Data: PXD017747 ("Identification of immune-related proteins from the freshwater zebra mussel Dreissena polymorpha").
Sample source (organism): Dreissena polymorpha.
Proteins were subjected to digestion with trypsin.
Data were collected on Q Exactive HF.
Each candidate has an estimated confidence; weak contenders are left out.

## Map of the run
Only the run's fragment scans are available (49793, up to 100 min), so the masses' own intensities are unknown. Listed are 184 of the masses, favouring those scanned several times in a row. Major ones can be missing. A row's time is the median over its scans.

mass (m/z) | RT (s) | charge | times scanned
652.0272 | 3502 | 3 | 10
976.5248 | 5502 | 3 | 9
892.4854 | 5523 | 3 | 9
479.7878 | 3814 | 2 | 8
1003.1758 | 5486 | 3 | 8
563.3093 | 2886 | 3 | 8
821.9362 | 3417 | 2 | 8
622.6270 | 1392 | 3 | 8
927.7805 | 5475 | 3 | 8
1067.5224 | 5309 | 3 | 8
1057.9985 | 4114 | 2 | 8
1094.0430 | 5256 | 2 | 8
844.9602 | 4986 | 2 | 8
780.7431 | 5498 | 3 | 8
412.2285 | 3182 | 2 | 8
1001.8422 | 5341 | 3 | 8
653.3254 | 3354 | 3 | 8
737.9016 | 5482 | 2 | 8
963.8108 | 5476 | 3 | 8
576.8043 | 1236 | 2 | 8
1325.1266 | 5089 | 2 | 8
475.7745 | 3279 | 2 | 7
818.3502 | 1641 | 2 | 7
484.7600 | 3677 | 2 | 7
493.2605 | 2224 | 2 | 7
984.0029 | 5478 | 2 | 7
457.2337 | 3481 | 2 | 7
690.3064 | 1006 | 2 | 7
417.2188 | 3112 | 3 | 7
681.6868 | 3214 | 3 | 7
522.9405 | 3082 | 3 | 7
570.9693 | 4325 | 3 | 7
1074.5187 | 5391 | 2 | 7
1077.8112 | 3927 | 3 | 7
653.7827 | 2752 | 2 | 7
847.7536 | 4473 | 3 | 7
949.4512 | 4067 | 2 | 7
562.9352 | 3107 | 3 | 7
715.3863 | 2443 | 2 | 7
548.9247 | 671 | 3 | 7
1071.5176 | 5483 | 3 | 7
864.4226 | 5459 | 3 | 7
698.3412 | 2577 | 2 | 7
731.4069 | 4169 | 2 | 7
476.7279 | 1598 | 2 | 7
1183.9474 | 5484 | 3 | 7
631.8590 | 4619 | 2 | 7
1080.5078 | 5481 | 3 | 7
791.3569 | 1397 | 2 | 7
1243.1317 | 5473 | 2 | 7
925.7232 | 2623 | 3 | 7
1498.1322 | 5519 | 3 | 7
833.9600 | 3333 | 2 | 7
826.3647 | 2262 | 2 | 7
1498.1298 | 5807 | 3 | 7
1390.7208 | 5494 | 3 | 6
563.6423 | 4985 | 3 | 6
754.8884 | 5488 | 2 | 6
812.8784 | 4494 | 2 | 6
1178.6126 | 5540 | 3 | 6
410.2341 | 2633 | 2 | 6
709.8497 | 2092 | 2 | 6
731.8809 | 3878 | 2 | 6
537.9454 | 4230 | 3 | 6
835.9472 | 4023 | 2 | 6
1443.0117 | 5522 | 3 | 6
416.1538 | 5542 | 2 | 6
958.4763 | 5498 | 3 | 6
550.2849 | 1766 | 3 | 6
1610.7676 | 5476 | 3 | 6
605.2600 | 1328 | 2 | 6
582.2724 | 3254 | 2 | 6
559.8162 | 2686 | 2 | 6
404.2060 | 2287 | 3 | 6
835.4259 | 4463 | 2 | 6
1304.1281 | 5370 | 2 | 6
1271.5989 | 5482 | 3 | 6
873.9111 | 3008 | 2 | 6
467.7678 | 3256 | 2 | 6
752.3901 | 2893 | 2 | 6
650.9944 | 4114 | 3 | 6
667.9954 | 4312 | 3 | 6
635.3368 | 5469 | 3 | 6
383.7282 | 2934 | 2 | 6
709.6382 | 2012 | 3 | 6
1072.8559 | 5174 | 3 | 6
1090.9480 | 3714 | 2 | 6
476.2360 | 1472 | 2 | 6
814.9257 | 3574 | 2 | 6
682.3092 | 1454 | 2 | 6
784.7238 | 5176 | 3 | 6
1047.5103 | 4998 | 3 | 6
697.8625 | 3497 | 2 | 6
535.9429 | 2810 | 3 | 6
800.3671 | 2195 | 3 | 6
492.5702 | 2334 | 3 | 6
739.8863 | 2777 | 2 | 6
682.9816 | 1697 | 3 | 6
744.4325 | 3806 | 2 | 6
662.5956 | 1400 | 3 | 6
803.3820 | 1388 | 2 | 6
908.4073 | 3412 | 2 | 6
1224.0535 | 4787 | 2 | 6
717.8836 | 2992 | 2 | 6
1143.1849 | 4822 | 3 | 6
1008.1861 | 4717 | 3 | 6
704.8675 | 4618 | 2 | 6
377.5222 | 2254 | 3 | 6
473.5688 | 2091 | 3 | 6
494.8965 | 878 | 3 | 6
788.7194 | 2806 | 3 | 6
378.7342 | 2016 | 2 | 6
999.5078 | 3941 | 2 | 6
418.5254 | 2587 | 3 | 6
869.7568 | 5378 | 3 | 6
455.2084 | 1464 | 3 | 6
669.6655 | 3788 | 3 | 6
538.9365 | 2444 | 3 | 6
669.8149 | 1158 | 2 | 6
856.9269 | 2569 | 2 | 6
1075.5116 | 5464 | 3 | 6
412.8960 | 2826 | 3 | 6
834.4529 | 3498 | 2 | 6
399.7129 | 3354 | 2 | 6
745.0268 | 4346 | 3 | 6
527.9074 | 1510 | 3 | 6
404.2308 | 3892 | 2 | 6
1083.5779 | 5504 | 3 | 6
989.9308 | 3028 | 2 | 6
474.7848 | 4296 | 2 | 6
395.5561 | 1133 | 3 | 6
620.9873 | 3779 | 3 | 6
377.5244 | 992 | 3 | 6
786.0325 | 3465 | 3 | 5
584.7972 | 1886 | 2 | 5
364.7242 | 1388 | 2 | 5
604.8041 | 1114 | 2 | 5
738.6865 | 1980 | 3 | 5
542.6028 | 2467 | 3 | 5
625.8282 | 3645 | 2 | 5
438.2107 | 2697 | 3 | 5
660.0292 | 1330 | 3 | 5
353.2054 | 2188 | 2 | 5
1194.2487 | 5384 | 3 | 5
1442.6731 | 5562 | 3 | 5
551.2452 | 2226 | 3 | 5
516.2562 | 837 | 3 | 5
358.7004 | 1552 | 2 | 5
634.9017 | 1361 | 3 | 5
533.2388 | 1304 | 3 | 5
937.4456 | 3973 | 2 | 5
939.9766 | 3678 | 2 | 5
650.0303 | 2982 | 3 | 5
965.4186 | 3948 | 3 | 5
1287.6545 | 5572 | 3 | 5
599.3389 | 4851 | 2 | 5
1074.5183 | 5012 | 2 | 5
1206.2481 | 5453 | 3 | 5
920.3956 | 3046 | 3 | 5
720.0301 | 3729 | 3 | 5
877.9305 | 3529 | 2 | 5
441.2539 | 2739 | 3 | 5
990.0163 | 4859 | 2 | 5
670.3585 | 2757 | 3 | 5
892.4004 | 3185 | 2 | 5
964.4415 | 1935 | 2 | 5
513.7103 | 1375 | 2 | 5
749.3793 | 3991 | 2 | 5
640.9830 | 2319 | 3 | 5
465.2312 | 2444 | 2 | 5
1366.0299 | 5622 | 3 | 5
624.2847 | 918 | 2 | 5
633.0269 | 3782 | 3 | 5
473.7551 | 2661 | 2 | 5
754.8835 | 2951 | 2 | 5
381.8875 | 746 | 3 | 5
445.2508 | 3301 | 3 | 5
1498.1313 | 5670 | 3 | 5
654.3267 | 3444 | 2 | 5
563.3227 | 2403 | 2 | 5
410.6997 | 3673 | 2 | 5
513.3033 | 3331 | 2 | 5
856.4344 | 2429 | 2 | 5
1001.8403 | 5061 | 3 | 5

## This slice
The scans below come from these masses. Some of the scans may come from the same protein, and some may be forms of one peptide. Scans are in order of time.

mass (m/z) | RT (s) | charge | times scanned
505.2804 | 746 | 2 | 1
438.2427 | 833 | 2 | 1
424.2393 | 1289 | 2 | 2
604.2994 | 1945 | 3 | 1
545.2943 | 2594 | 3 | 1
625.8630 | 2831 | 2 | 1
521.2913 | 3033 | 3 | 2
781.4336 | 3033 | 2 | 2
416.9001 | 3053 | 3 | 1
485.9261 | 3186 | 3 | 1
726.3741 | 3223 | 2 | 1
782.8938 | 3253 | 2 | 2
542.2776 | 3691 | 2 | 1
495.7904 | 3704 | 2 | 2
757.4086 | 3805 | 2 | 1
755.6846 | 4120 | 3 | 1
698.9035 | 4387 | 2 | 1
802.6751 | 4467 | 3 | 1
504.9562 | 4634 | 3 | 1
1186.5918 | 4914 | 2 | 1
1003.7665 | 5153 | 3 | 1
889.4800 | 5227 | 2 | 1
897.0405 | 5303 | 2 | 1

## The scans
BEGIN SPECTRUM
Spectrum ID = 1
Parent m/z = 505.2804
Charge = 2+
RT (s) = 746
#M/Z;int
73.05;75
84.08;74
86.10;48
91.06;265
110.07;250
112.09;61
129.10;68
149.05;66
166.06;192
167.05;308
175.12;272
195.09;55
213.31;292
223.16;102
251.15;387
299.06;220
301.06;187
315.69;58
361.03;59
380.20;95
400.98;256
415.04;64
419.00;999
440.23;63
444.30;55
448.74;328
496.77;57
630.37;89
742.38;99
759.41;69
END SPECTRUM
First choice: LHEGEIRR
Probability: 80%
Other contenders: n/a
Peak assignments: b(2)+ = 251.15, y(7)++ = 448.74, y(1)+ = 175.12, imm. H = 110.07, a(2)+ = 223.16, y(6)-NH3+ = 742.38, b(3)+ = 380.20, y(5)+ = 630.37, y(6)+ = 759.41, y(7)-NH3++ = 440.23, imm. R-NH3 = 112.09, y(5)++ = 315.69, precursor-NH3++ = 496.77, y(3)+ = 444.30, imm. L/I = 86.10

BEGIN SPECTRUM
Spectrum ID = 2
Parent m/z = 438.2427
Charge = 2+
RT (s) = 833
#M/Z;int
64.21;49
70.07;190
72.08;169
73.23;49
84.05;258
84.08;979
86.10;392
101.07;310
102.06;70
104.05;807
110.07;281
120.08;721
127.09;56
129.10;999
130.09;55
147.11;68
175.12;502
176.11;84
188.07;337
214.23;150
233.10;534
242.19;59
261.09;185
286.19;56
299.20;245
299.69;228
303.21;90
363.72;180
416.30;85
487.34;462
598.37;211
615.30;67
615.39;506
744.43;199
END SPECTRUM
First choice: MEQALKR
Probability: 99%
Other contenders: n/a
Peak assignments: imm. K-NH3 = 84.08, imm. M = 104.05, a(2)+ = 233.10, y(5)+ = 615.39, y(1)+ = 175.12, y(4)+ = 487.34, imm. L/I = 86.10, imm. Q = 101.07, imm. E-H2O = 84.05, y(5)-NH3++ = 299.69, y(5)-NH3+ = 598.37, y(6)+ = 744.43, b(2)+ = 261.09, y(6)-H2O++ = 363.72, y(2)+ = 303.21, y(3)+ = 416.30, imm. E = 102.06, int LK = 242.19, y(2)-NH3+ = 286.19

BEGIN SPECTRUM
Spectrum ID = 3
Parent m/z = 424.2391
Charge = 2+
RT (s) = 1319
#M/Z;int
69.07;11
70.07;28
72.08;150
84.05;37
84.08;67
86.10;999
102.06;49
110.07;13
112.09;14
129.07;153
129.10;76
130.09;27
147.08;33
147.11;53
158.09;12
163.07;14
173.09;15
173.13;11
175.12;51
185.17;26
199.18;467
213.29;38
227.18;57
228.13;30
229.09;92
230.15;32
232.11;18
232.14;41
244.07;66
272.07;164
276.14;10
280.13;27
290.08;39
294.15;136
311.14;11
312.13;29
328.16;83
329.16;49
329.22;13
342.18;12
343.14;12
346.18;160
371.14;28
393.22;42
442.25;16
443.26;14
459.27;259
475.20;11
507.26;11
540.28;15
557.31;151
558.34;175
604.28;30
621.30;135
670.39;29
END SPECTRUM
First choice: LINNVM(+15.99)K
Probability: 99%
Other contenders: n/a
Peak assignments: imm. L/I = 86.10, a(2)+ = 199.18, y(5)-CH4SO+ = 557.31, imm. V = 72.08, y(2)+ = 294.15, y(5)+ = 621.30, int NN = 229.09, int NNV = 328.16, y(1)-H2O+ = 129.10, imm. K-NH3 = 84.08, b(2)+ = 227.18, y(1)+ = 147.11, y(3)+ = 393.22, y(2)-CH4SO+ = 230.15, int IN = 228.13, y(5)-NH3+ = 604.28, y(6)-CH4SO+ = 670.39, y(1)-NH3+ = 130.09, y(3)-CH4SO+ = 329.22, int INN = 342.18, int NNVM(+15.99) = 475.20, y(4)+ = 507.26, y(2)-H2O+ = 276.14

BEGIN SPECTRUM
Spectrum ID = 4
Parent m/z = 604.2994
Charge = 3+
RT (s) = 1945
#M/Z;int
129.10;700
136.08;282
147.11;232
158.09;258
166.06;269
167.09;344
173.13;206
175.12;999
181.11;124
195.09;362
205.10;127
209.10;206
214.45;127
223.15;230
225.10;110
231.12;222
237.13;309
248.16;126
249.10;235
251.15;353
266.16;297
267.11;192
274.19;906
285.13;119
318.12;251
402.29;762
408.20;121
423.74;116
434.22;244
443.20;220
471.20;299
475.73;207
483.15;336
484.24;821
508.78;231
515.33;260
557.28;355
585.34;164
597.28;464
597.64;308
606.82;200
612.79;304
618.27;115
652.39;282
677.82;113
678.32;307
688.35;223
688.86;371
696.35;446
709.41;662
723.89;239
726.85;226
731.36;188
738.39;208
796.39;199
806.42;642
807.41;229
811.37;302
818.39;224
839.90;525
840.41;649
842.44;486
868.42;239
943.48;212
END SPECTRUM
First choice: FGEHFLHHGTMDVRK
Probability: 90%
Other contenders: n/a
Peak assignments: y(3)+ = 402.29, y(1)-H2O+ = 129.10, a(7)+ = 840.41, y(7)+ = 806.42, b(4)+ = 471.20, b(7)+ = 868.42, y(1)+ = 147.11, a(4)+ = 443.20, y(8)+ = 943.48, b(6)+ = 731.36, b(2)+ = 205.10, b(5)+ = 618.27
Probably mixed in: ISRVEAADRDVYVC(+57.02)R, charge 3, m/z 603.64; its peaks: y(1)+ = 175.12, y(3)+ = 434.22, b(5)+ = 585.34, y(4)+ = 597.28, y(5)+ = 696.35, y(6)+ = 811.37, b(8)+ = 842.44

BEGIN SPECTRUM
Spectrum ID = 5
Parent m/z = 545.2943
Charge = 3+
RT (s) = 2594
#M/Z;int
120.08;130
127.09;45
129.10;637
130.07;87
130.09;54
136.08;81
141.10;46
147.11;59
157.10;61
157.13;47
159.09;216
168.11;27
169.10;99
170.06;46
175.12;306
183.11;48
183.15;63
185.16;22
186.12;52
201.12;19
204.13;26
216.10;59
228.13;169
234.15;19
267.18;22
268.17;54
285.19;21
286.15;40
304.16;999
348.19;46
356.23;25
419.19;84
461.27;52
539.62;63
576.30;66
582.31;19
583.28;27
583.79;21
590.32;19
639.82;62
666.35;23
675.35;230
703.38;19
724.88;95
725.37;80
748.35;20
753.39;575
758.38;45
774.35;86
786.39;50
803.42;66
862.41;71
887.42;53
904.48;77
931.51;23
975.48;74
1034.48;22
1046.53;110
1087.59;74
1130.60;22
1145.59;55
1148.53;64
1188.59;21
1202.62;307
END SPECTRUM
First choice: KGVAINFITRDDER
Probability: 99%
Other contenders: n/a
Peak assignments: y(2)+ = 304.16, int GV-CO = 129.10, y(13)++ = 753.39, y(1)+ = 175.12, y(11)++ = 675.35, int IN = 228.13, imm. F = 120.08, b(2)-NH3+ = 169.10, y(12)++ = 724.88, y(6)-NH3+ = 774.35, y(3)+ = 419.19, y(9)-NH3+ = 1148.53, precursor-NH3+++ = 539.62, y(10)++ = 639.82, int GV = 157.10, b(3)-NH3+ = 268.17, y(7)-NH3+ = 887.42, b(2)+ = 186.12, y(2)-H2O+ = 286.15, b(2)-H2O+ = 168.11, y(9)++ = 583.28, b(4)+ = 356.23, b(3)-H2O+ = 267.18, y(8)-NH3+ = 1034.48, b(3)+ = 285.19

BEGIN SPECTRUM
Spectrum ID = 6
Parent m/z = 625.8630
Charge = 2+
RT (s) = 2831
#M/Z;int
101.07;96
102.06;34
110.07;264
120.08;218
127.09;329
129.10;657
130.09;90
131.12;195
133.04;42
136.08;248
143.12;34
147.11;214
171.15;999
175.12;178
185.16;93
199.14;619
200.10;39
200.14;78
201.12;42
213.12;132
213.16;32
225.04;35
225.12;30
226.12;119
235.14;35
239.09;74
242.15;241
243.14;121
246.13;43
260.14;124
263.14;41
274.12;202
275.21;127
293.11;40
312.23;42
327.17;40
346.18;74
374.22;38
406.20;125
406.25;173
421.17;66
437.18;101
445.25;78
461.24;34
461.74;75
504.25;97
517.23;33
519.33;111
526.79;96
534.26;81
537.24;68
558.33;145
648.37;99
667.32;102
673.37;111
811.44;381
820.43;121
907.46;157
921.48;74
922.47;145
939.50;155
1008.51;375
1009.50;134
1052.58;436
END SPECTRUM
First choice: VVLQYEIMKK
Probability: 99%
Other contenders: n/a
Peak assignments: a(2)+ = 171.15, y(1)-H2O+ = 129.10, b(2)+ = 199.14, y(8)+ = 1052.58, y(6)+ = 811.44, imm. Y = 136.08, int LQ = 242.15, y(1)+ = 147.11, y(3)+ = 406.25, y(7)+ = 939.50, y(7)-NH3+ = 922.47, y(2)+ = 275.21, int YEI = 406.20, int MK = 260.14, y(4)+ = 519.33, y(5)+ = 648.37, y(8)++ = 526.79, imm. Q = 101.07, int VL-CO = 185.16, y(1)-NH3+ = 130.09, int LQYE = 534.26, y(7)-NH3++ = 461.74, y(7)-H2O+ = 921.48, int YEIM = 537.24, int QYE = 421.17, b(3)+ = 312.23, int YE = 293.11, imm. E = 102.06, y(7)-H2O++ = 461.24, int VL = 213.16

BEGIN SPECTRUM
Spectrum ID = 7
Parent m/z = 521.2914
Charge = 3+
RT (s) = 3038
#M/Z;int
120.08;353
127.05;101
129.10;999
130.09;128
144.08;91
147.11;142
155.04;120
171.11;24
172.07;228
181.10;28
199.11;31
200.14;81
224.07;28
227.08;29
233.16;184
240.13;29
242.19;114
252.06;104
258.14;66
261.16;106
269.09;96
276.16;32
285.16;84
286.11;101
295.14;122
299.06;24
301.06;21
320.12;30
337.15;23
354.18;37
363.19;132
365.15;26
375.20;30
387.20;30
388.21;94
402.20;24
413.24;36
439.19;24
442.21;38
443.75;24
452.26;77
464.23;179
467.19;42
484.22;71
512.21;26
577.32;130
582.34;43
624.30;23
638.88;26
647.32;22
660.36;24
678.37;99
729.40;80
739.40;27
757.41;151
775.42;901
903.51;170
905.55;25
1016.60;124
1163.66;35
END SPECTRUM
First choice: NGNLFLKPTLTSEK
Probability: 99%
Other contenders: n/a
Peak assignments: y(1)-H2O+ = 129.10, y(7)+ = 775.42, imm. F = 120.08, b(2)+ = 172.07, int LF-CO = 233.16, y(4)+ = 464.23, y(8)+ = 903.51, y(7)-H2O+ = 757.41, y(1)+ = 147.11, y(3)+ = 363.19, y(5)+ = 577.32, y(1)-NH3+ = 130.09, y(9)+ = 1016.60, b(2)-NH3+ = 155.04, int LK = 242.19, int LF = 261.16, b(3)+ = 286.11, y(6)+ = 678.37, b(3)-NH3+ = 269.09, y(7)++ = 388.21, a(2)+ = 144.08, int GNL = 285.16, y(8)++ = 452.26, y(2)-H2O+ = 258.14, y(10)++ = 582.34, int PTLT = 413.24, y(10)+ = 1163.66, y(2)+ = 276.16, int PT = 199.11, int NLF = 375.20, int PT-H2O = 181.10, y(11)++ = 638.88, y(6)-H2O+ = 660.36, int PT-CO = 171.11, y(8)-NH3++ = 443.75

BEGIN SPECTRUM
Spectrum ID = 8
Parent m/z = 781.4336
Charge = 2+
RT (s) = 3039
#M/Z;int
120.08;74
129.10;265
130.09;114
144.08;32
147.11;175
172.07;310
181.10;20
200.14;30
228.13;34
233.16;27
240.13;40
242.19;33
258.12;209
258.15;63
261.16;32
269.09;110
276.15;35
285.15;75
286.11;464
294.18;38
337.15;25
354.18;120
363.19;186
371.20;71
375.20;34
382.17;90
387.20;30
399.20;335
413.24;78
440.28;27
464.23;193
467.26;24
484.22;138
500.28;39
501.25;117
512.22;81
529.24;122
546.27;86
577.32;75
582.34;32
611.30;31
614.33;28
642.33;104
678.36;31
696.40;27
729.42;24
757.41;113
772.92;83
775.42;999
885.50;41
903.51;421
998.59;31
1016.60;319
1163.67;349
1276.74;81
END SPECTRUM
The same neutral mass as scan 7, at another charge and at about the same time. The peaks in common include that scan's y(4)+, y(5)+, y(6)+, y(7)+, y(8)+, y(9)+, y(10)+ and y(10)++.
First choice: NGNLFLKPTLTSEK
Probability: 99%
Other contenders: n/a
Peak assignments: y(7)+ = 775.42, b(3)+ = 286.11, y(8)+ = 903.51, y(10)+ = 1163.67, b(4)+ = 399.20, y(9)+ = 1016.60, b(2)+ = 172.07, y(1)-H2O+ = 129.10, a(3)+ = 258.12, y(4)+ = 464.23, y(3)+ = 363.19, y(1)+ = 147.11, b(5)-NH3+ = 529.24, y(1)-NH3+ = 130.09, y(7)-H2O+ = 757.41, b(3)-NH3+ = 269.09, b(6)-NH3+ = 642.33, b(4)-NH3+ = 382.17, b(5)+ = 546.27, precursor-NH3++ = 772.92, y(11)+ = 1276.74, int PTLT = 413.24, y(5)+ = 577.32, int GNL = 285.15, imm. F = 120.08, a(4)+ = 371.20, y(2)-H2O+ = 258.15, y(8)-H2O+ = 885.50, y(2)+ = 276.15, int NL = 228.13, int NLF = 375.20, int LK = 242.19, y(10)++ = 582.34, a(2)+ = 144.08, y(9)-H2O+ = 998.59, y(6)+ = 678.36, int NL-CO = 200.14

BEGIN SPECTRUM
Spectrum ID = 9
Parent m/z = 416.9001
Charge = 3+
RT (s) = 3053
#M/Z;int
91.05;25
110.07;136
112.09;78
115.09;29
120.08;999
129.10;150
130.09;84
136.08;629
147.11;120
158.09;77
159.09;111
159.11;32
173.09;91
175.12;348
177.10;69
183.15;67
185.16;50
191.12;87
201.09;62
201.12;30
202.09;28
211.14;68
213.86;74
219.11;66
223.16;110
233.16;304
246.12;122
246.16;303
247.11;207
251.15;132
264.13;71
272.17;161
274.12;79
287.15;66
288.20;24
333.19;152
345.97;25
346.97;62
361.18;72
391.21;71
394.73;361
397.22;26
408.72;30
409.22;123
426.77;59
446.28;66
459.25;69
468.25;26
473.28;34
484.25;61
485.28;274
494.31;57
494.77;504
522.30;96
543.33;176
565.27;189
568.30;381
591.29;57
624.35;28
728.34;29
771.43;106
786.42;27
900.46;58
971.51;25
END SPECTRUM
First choice: LFAEFRPNVR
Probability: 99%
Other contenders: n/a
Peak assignments: imm. F = 120.08, y(8)++ = 494.77, y(9)++ = 568.30, y(6)++ = 394.73, y(1)+ = 175.12, a(2)+ = 233.16, y(4)+ = 485.28, y(6)-NH3+ = 771.43, int AE-CO = 173.09, int FA-CO = 191.12, imm. R-NH3 = 112.09, y(1)-NH3+ = 158.09, y(7)++ = 459.25, int FA = 219.11, int AE = 201.09, y(7)-NH3+ = 900.46, y(5)-NH3+ = 624.35, y(4)-NH3+ = 468.25, y(8)-NH3+ = 971.51

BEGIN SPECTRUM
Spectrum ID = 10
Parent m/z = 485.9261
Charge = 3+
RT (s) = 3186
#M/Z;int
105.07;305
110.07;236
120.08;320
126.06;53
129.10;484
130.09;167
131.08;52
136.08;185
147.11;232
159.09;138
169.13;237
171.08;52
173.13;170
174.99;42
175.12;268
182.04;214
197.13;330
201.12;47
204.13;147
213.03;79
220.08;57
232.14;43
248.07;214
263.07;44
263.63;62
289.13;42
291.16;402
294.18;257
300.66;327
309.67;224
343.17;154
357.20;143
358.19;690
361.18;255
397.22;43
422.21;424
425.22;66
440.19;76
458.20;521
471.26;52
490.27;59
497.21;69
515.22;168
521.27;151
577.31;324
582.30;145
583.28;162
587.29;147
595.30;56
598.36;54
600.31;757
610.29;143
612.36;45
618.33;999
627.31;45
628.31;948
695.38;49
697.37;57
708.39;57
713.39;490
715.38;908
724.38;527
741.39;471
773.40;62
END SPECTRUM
First choice: EGRN(+0.98)GILPPVMSGK
Probability: 98%
Other contenders: n/a
Peak assignments: y(6)+ = 618.33, b(6)+ = 628.31, y(7)+ = 715.38, y(6)-H2O+ = 600.31, y(7)++ = 358.19, b(4)+ = 458.20, a(7)+ = 713.39, y(1)-H2O+ = 129.10, b(7)+ = 741.39, y(4)+ = 422.21, y(3)+ = 291.16, int PV = 197.13, y(6)-H2O++ = 300.66, int PPV = 294.18, int PV-CO = 169.13, y(1)+ = 147.11, y(6)++ = 309.67, b(5)+ = 515.22, y(1)-NH3+ = 130.09, b(3)+ = 343.17, y(5)+ = 521.27, y(2)+ = 204.13, b(6)-H2O+ = 610.29, b(4)-H2O+ = 440.19, b(5)-H2O+ = 497.21, int PPVM = 425.22, y(7)-H2O+ = 697.37

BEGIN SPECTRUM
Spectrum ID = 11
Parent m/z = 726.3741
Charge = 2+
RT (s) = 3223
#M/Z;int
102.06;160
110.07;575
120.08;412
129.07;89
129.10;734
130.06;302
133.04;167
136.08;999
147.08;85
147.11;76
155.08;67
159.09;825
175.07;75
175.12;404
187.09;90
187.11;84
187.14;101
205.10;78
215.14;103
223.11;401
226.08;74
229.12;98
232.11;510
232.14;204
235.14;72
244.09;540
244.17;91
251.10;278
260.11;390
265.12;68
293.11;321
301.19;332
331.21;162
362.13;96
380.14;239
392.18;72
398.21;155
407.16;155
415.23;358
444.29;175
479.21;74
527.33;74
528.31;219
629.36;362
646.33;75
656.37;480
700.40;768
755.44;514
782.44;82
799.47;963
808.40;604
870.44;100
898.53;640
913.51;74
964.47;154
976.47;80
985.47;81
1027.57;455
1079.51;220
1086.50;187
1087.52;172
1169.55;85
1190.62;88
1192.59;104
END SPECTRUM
First choice: SSSYEVVATLNGPK
Probability: 99%
Other contenders: n/a
Peak assignments: imm. Y = 136.08, y(8)+ = 799.47, y(7)+ = 700.40, y(1)-H2O+ = 129.10, y(9)+ = 898.53, b(3)-H2O+ = 244.09, y(10)+ = 1027.57, y(6)+ = 629.36, y(4)+ = 415.23, y(3)+ = 301.19, int SYE = 380.14, y(5)+ = 528.31, imm. E = 102.06, b(4)-H2O+ = 407.16, y(4)-NH3+ = 398.21, int SYE-H2O = 362.13, y(2)+ = 244.17, a(2)+ = 147.08, y(8)-NH3+ = 782.44, y(1)+ = 147.11, b(2)+ = 175.07, int SYEV = 479.21, int YEV = 392.18

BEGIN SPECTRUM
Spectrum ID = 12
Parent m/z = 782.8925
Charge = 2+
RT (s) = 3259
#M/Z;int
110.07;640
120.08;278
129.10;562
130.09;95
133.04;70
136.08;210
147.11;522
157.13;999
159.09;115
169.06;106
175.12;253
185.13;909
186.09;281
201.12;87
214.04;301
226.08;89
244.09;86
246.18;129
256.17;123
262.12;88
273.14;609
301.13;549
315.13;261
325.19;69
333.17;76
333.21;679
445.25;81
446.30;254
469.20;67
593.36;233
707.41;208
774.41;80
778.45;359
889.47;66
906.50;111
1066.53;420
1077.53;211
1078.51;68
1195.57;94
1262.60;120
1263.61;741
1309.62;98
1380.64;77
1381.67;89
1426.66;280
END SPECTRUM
First choice: AIANEC(+57.02)QANFISVK
Probability: 99%
Other contenders: n/a
Peak assignments: a(2)+ = 157.13, b(2)+ = 185.13, y(3)+ = 333.21, y(1)-H2O+ = 129.10, y(1)+ = 147.11, y(9)+ = 1066.53, y(7)+ = 778.45, int AN = 186.09, imm. F = 120.08, int ANE = 315.13, y(4)+ = 446.30, y(5)+ = 593.36, y(6)+ = 707.41, y(2)+ = 246.18, b(3)+ = 256.17, y(8)+ = 906.50, y(11)+ = 1309.62, y(1)-NH3+ = 130.09, y(10)+ = 1195.57, int NE-H2O = 226.08, int NF = 262.12, int IS = 201.12, int NE = 244.09, imm. C(cam) = 133.04, y(8)-NH3+ = 889.47

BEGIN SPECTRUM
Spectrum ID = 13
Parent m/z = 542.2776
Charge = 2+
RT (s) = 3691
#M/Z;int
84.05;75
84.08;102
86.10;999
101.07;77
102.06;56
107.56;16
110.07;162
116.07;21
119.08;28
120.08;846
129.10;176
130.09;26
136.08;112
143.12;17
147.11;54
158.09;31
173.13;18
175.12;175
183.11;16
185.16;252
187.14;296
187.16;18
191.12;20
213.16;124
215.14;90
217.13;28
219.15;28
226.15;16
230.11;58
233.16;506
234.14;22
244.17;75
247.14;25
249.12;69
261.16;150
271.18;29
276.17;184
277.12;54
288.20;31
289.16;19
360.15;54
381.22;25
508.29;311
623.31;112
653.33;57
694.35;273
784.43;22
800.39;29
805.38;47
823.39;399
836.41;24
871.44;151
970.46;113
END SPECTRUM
First choice: LFEADGYLR
Probability: 99%
Other contenders: n/a
Peak assignments: imm. L/I = 86.10, imm. F = 120.08, a(2)+ = 233.16, y(7)+ = 823.39, y(4)+ = 508.29, y(6)+ = 694.35, y(1)+ = 175.12, b(2)+ = 261.16, y(8)+ = 970.46, y(5)+ = 623.31, imm. Y = 136.08, imm. E-H2O = 84.05, int FE-CO = 249.12, imm. E = 102.06, int FE = 277.12, y(7)-H2O+ = 805.38, y(1)-NH3+ = 158.09, y(2)+ = 288.20, y(2)-NH3+ = 271.18

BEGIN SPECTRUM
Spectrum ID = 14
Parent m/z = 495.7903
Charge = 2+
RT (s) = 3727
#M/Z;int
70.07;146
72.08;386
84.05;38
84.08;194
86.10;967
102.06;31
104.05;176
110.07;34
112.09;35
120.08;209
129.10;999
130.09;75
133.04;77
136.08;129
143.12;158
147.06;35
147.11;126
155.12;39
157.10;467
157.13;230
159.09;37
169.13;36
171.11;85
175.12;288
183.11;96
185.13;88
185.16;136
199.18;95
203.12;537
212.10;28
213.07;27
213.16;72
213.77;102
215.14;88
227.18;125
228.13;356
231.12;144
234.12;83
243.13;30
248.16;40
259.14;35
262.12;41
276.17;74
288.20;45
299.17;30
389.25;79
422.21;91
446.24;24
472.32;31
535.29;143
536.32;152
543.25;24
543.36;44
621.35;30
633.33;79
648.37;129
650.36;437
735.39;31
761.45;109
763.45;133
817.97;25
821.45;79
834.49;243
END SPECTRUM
First choice: GVAINFITR
Probability: 99%
Other contenders: n/a
Peak assignments: a(2)+ = 129.10, imm. L/I = 86.10, b(2)+ = 157.10, y(5)+ = 650.36, imm. V = 72.08, b(3)+ = 228.13, y(1)+ = 175.12, y(7)+ = 834.49, int AI-CO = 157.13, imm. F = 120.08, int VA-CO = 143.12, y(4)+ = 536.32, y(6)+ = 763.45, int AI = 185.13, int IT = 215.14, int VA = 171.11, int NF-CO = 234.12, y(5)-NH3+ = 633.33, y(3)+ = 389.25, y(2)+ = 276.17, int NF = 262.12, imm. R-NH3 = 112.09, y(2)-NH3+ = 259.14, int AIN = 299.17, int AINF = 446.24

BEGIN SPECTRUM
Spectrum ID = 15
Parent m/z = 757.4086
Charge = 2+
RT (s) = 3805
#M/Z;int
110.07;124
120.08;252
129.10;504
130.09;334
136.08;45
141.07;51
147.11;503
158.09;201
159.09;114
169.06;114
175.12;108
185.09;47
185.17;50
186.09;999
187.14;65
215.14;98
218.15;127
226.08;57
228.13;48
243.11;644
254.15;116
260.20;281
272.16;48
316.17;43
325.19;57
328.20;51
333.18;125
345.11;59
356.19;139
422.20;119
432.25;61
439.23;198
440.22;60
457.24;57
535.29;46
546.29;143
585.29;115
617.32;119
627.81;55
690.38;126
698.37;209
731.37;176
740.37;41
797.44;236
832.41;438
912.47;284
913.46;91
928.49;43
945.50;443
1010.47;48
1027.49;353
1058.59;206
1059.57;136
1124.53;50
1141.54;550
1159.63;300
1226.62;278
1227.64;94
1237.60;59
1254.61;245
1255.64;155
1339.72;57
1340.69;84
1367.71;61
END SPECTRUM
First choice: RQWNLVDDNLLK
Probability: 99%
Other contenders: n/a
Peak assignments: b(9)+ = 1141.54, y(1)-H2O+ = 129.10, y(1)+ = 147.11, b(8)+ = 1027.49, y(1)-NH3+ = 130.09, b(7)+ = 912.47, y(2)+ = 260.20, b(10)+ = 1254.61, b(6)+ = 797.44, b(5)+ = 698.37, b(4)+ = 585.29, imm. W = 159.09, y(11)-NH3+ = 1340.69, b(11)+ = 1367.71, int DDN = 345.11, b(10)-NH3+ = 1237.60, b(10)++ = 627.81, b(9)-NH3+ = 1124.53, b(8)-NH3+ = 1010.47
Probably mixed in: NAGLTILTNANVDAK, charge 2, m/z 757.91; its peaks: b(2)+ = 186.09, y(2)+ = 218.15, b(3)+ = 243.11, y(3)+ = 333.18, b(4)+ = 356.19, y(4)+ = 432.25, b(5)+ = 457.24, y(5)+ = 546.29, y(6)+ = 617.32, y(7)+ = 731.37, y(8)+ = 832.41, y(9)+ = 945.50, y(10)+ = 1058.59, y(11)+ = 1159.63

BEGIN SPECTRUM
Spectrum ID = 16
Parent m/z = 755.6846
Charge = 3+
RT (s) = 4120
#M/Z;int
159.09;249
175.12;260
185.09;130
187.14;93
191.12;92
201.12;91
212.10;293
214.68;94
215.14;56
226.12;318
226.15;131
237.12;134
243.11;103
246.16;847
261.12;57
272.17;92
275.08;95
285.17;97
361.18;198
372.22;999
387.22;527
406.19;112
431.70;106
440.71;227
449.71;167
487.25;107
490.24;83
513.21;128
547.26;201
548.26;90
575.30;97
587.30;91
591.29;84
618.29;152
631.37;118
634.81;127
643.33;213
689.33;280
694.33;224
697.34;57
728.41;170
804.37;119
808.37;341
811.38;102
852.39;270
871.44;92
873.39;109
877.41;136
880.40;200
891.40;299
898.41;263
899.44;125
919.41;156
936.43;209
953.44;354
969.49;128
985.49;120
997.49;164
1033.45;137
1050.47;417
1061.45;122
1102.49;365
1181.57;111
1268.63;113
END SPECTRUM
First choice: KPYWNN(+0.98)SPNINQNFWDAR
Probability: 75%
Other contenders: KPYWN(+0.98)NSPNINQNFWDAR [25%]
Same sequence; the site is what is uncertain.
Peak assignments (best match): y(2)+ = 246.16, y(8)+ = 1050.47, b(9)+ = 1102.49, y(6)+ = 808.37, b(7)+ = 891.40, y(1)+ = 175.12, imm. W = 159.09, y(5)+ = 694.33, y(7)+ = 936.43, y(4)+ = 547.26, y(3)+ = 361.18, y(7)-NH3+ = 919.41, y(8)-NH3+ = 1033.45, b(2)+ = 226.15, b(6)+ = 804.37, b(7)-H2O+ = 873.39, b(4)+ = 575.30

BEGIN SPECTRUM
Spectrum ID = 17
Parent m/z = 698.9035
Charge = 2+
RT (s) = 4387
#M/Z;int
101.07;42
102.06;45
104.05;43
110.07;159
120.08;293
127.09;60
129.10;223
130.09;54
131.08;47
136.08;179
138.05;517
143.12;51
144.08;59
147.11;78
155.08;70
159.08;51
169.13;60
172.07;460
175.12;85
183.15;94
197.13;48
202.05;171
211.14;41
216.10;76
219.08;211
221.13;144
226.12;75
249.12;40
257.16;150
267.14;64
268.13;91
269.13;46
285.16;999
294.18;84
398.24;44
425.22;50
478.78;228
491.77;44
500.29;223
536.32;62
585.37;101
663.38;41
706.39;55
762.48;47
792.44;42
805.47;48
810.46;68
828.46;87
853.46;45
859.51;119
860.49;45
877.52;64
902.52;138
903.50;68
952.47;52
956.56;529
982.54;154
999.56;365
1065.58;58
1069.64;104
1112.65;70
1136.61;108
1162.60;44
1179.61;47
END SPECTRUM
First choice: NGILPPVMSGK(+43.01)LK
Probability: 85%
Other contenders: n/a
Peak assignments: b(3)+ = 285.16, b(2)+ = 172.07, y(9)+ = 999.56, y(1)-H2O+ = 129.10, y(9)++ = 500.29, y(9)-NH3+ = 982.54, a(3)+ = 257.16, y(8)+ = 902.52, b(3)-NH3+ = 268.13, int PPV = 294.18, y(1)+ = 147.11, y(10)+ = 1112.65, b(3)-H2O+ = 267.14, a(2)+ = 144.08, y(6)+ = 706.39, y(1)-NH3+ = 130.09, int PPVM = 425.22, b(4)+ = 398.24, y(9)-NH3++ = 491.77, imm. M = 104.05

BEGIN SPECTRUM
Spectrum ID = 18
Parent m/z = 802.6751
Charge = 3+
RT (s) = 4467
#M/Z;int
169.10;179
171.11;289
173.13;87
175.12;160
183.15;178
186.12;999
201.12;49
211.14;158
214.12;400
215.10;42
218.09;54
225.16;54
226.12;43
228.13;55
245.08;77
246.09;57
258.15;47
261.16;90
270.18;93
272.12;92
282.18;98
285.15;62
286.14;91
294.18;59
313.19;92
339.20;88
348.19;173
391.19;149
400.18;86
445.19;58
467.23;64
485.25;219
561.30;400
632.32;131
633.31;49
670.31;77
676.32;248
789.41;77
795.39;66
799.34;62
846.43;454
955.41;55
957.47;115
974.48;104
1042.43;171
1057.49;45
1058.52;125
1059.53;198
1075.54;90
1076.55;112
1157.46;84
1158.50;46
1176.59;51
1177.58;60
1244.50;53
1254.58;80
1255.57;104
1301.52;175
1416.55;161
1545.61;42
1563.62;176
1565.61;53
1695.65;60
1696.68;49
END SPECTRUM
First choice: NVVDGLNMFDGSDSC(+57.02)YFHSGGK
Probability: 99%
Other contenders: n/a
Peak assignments: a(2)+ = 186.12, b(2)+ = 214.12, y(5)+ = 485.25, y(14)+ = 1563.62, y(12)+ = 1301.52, y(4)+ = 348.19, y(9)+ = 1042.43, y(13)+ = 1416.55, y(6)+ = 632.32, b(3)+ = 313.19, int VDG = 272.12, y(3)+ = 261.16, int DGLN = 400.18, y(10)+ = 1157.46, int GLN = 285.15, y(8)+ = 955.41, y(11)+ = 1244.50, y(14)-H2O+ = 1545.61

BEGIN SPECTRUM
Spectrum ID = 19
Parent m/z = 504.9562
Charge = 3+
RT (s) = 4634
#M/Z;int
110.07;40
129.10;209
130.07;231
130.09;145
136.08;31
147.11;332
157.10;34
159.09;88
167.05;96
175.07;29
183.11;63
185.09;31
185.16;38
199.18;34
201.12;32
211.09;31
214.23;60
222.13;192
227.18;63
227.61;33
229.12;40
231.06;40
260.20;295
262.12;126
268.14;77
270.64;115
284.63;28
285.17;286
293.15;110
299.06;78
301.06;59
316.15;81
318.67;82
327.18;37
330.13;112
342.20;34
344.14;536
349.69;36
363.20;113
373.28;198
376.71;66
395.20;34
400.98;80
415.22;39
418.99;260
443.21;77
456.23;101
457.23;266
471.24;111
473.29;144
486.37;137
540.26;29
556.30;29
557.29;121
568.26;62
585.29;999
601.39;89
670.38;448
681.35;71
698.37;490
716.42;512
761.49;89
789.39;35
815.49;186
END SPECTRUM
First choice: RQWNLVDDILLK
Probability: 99%
Other contenders: n/a
Peak assignments: b(4)+ = 585.29, int DDI = 344.14, y(6)+ = 716.42, b(5)+ = 698.37, a(5)+ = 670.38, y(1)+ = 147.11, y(2)+ = 260.20, b(2)+ = 285.17, int DDIL = 457.23, y(1)-H2O+ = 129.10, y(3)+ = 373.28, y(7)+ = 815.49, y(1)-NH3+ = 130.09, y(4)+ = 486.37, a(4)+ = 557.29, int VDD = 330.13, b(4)++ = 293.15, y(5)+ = 601.39, imm. W = 159.09, b(2)-NH3+ = 268.14, int LVDD = 443.21, b(5)-NH3+ = 681.35, int IL = 227.18, int DD = 231.06, int DI = 229.12, b(5)++ = 349.69, int IL-CO = 199.18, b(3)-NH3++ = 227.61, int DI-CO = 201.12, b(4)-NH3++ = 284.63

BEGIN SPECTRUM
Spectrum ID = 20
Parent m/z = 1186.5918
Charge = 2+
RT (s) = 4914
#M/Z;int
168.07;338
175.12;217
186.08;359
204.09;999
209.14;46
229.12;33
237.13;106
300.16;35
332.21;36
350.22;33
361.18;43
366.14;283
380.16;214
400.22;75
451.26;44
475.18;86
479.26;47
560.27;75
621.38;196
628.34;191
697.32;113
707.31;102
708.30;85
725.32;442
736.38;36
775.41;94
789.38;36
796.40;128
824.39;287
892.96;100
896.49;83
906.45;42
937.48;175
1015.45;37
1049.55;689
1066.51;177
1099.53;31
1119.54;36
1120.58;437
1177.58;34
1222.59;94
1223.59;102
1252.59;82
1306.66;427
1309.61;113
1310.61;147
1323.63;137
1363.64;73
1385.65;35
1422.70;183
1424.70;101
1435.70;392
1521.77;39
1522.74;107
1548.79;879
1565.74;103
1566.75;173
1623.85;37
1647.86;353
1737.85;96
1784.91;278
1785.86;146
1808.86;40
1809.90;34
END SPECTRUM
First choice: TSDNGIHVLEWAPMAEGIYLR
Probability: 99%
Other contenders: n/a
Peak assignments: y(13)+ = 1548.79, y(9)+ = 1049.55, b(7)+ = 725.32, y(10)+ = 1120.58, y(11)+ = 1306.66, y(12)+ = 1435.70, y(14)+ = 1647.86, b(8)+ = 824.39, y(15)+ = 1784.91, y(1)+ = 175.12, y(5)+ = 621.38, b(10)+ = 1066.51, b(9)+ = 937.48, b(12)+ = 1323.63, a(8)+ = 796.40, a(7)+ = 697.32, int HV = 237.13, b(7)-H2O+ = 707.31, y(15)++ = 892.96, b(5)+ = 475.18, b(7)-NH3+ = 708.30, b(11)+ = 1252.59, int HVLE = 479.26, int HV-CO = 209.14, y(3)+ = 451.26, b(17)+ = 1808.86, int EGI = 300.16, precursor-H2O++ = 1177.58, int IHV = 350.22, b(20)++ = 1099.53

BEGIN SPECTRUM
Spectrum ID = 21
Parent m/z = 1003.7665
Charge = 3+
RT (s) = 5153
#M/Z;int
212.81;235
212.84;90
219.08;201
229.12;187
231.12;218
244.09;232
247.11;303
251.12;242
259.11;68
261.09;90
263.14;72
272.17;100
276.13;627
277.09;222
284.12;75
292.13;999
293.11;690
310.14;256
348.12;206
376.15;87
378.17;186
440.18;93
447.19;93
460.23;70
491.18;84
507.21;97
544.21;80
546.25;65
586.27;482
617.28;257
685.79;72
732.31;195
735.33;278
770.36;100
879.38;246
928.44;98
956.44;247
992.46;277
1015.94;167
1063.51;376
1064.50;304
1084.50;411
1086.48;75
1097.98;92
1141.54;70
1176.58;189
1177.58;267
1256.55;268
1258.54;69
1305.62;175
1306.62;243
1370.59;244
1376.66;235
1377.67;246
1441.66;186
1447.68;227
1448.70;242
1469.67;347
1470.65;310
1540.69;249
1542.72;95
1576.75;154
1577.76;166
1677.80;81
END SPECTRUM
First choice: NEWRPSWQGDNVAM(+15.99)EVDYVEMFQY
Probability: 85%
Other contenders: n/a
Peak assignments: y(2)-H2O+ = 292.13, y(2)-NH3+ = 293.11, b(4)+ = 586.27, b(8)+ = 1084.50, b(12)+ = 1469.67, b(12)++ = 735.33, b(10)+ = 1256.55, y(2)+ = 310.14, b(13)+ = 1540.69, b(7)+ = 956.44, b(11)+ = 1370.59, b(2)+ = 244.09, int AM(+15.99)E = 348.12, int VDY = 378.17, a(12)+ = 1441.66, b(17)++ = 1015.94, b(6)+ = 770.36, int EVDY = 507.21, int VAM(+15.99)E = 447.19, y(3)-NH3+ = 440.18, int M(+15.99)EV = 376.15, int M(+15.99)EVD = 491.18, b(11)++ = 685.79

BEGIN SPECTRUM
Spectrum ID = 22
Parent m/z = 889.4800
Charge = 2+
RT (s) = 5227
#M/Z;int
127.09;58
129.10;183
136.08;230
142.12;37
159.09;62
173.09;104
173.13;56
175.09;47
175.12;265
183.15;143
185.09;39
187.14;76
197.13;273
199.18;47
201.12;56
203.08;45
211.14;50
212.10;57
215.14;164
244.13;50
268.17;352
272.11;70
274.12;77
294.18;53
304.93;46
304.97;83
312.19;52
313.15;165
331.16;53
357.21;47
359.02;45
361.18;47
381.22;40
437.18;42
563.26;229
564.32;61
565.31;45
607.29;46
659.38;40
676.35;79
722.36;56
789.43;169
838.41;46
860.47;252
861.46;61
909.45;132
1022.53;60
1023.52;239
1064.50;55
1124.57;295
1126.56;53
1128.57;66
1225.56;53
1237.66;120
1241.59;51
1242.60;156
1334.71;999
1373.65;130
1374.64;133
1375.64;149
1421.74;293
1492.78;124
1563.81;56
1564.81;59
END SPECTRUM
First choice: ITAASPLTYALIAMGER
Probability: 75%
Other contenders: n/a
Peak assignments: y(12)+ = 1334.71, b(3)-H2O+ = 268.17, y(10)+ = 1124.57, y(13)+ = 1421.74, b(2)-H2O+ = 197.13, y(1)+ = 175.12, y(8)+ = 860.47, y(9)+ = 1023.52, imm. Y = 136.08, y(5)+ = 563.26, y(7)+ = 789.43, b(2)+ = 215.14, int PL-CO = 183.15, y(14)+ = 1492.78, y(11)+ = 1237.66, int TA = 173.09, y(6)+ = 676.35, a(2)+ = 187.14, y(15)+ isotope = 1564.81, y(15)+ = 1563.81, int TAAS = 331.16, int PLT-H2O = 294.18, int PLT = 312.19, int PL = 211.14, int TAA = 244.13, int AM-CO = 175.09, y(3)+ = 361.18, b(4)+ = 357.21, int AM = 203.08, int PLTYAL = 659.38, int SP = 185.09

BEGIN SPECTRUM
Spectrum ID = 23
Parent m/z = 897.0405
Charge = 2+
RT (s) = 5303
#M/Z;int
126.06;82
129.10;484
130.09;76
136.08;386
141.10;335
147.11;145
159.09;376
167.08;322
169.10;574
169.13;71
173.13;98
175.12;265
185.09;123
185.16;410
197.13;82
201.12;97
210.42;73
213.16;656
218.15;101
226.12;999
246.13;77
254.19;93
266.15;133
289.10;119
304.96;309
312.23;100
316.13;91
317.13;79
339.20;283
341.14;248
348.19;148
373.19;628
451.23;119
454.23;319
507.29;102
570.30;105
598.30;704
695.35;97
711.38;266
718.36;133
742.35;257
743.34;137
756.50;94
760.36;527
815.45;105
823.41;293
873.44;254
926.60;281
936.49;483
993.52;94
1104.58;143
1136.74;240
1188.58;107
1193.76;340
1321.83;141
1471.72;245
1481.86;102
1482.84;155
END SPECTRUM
First choice: VLVC(+57.02)GAGPIGLVNLLVAK
Probability: 99%
Other contenders: n/a
Peak assignments: int AGP = 226.12, b(2)+ = 213.16, y(1)-H2O+ = 129.10, a(2)+ = 185.16, y(12)+ = 1193.76, int AGPI = 339.20, y(9)+ = 926.60, y(11)+ = 1136.74, y(1)+ = 147.11, y(14)+ = 1321.83, int C(+57.02)GA = 289.10, y(15)+ = 1481.86, y(2)+ = 218.15, b(3)+ = 312.23, y(2)-NH3+ = 201.12, y(7)+ = 756.50, int VC(+57.02)G = 317.13, y(1)-NH3+ = 130.09

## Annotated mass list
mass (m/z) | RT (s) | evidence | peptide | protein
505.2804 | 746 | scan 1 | LHEGEIRR (uncertain) | 1,4-alpha-glucan branching enzyme (A0A9D4MWN9), if the peptide is right
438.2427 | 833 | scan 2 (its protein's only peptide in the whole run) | MEQALKR | Uncharacterized protein (A0A9D4L9P0) (rests on one peptide)
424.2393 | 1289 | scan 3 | LINNVM(+15.99)K | Uncharacterized protein (A0A9D4K225)
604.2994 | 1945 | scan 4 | FGEHFLHHGTMDVRK | GH16 domain-containing protein (A0A9D4DRI8)
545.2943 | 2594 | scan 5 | KGVAINFITRDDER | RNA helicase (A0A9D4G8B3)
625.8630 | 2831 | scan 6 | VVLQYEIMKK | Uncharacterized protein (A0A9D4K225)
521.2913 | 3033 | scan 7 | NGNLFLKPTLTSEK | GH16 domain-containing protein (A0A9D4DRI8)
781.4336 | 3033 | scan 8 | NGNLFLKPTLTSEK | GH16 domain-containing protein (A0A9D4DRI8)
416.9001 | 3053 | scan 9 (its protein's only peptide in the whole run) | LFAEFRPNVR | Uncharacterized protein (A0A9D4MMN9) (rests on one peptide)
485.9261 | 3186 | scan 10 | EGRN(+0.98)GILPPVMSGK | GH16 domain-containing protein (A0A9D4DRI8)
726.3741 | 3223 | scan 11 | SSSYEVVATLNGPK | Uncharacterized protein (A0A9D4K225)
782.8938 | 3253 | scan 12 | AIANEC(+57.02)QANFISVK | ATPase AAA-type core domain-containing protein (A0A9D3YDV8)
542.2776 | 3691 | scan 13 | LFEADGYLR | 1,4-alpha-glucan branching enzyme (A0A9D4MWN9)
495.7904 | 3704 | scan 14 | GVAINFITR | RNA helicase (A0A9D4G8B3)
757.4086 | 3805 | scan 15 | RQWNLVDDNLLK | a variant or close relative of 1,4-alpha-glucan branching enzyme (A0A9D4MWN9)
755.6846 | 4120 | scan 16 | KPYWNN(+0.98)SPNINQNFWDAR (site uncertain) | GH16 domain-containing protein (A0A9D4DRI8)
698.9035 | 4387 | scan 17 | NGILPPVMSGK(+43.01)LK | GH16 domain-containing protein (A0A9D4DRI8)
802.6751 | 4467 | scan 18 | NVVDGLNMFDGSDSC(+57.02)YFHSGGK | 1,4-alpha-glucan branching enzyme (A0A9D4MWN9)
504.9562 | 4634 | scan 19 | RQWNLVDDILLK | 1,4-alpha-glucan branching enzyme (A0A9D4MWN9)
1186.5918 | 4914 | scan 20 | TSDNGIHVLEWAPMAEGIYLR | 1,4-alpha-glucan branching enzyme (A0A9D4MWN9)
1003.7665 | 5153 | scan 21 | NEWRPSWQGDNVAM(+15.99)EVDYVEMFQY | GH16 domain-containing protein (A0A9D4DRI8)
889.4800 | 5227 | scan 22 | ITAASPLTYALIAMGER (uncertain) | -
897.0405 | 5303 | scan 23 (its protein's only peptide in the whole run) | VLVC(+57.02)GAGPIGLVNLLVAK | Sorbitol dehydrogenase (A0A9D4KHG1) (rests on one peptide)

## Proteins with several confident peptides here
- Scans 3, 6 and 11: 3 peptides of Uncharacterized protein (DPMN_105039, A0A9D4K225). These scans cover residues 11-24, 45-54 and 66-72 of its 81 residues.
- Scans 4, 7, 8, 10, 16, 17 and 21: 6 peptides of GH16 domain-containing protein (DPMN_188878, A0A9D4DRI8). These scans cover residues 193-221, 237-252 and 432-473 of its 473 residues.
- Scans 5 and 14: 2 peptides of RNA helicase (DPMN_140832, A0A9D4G8B3). These scans cover residues 372-385 of its 409 residues.
- Scans 13, 15, 18, 19 and 20: 5 peptides of 1,4-alpha-glucan branching enzyme (DPMN_007701, A0A9D4MWN9) or of its close relatives. Scan 1 may belong here too.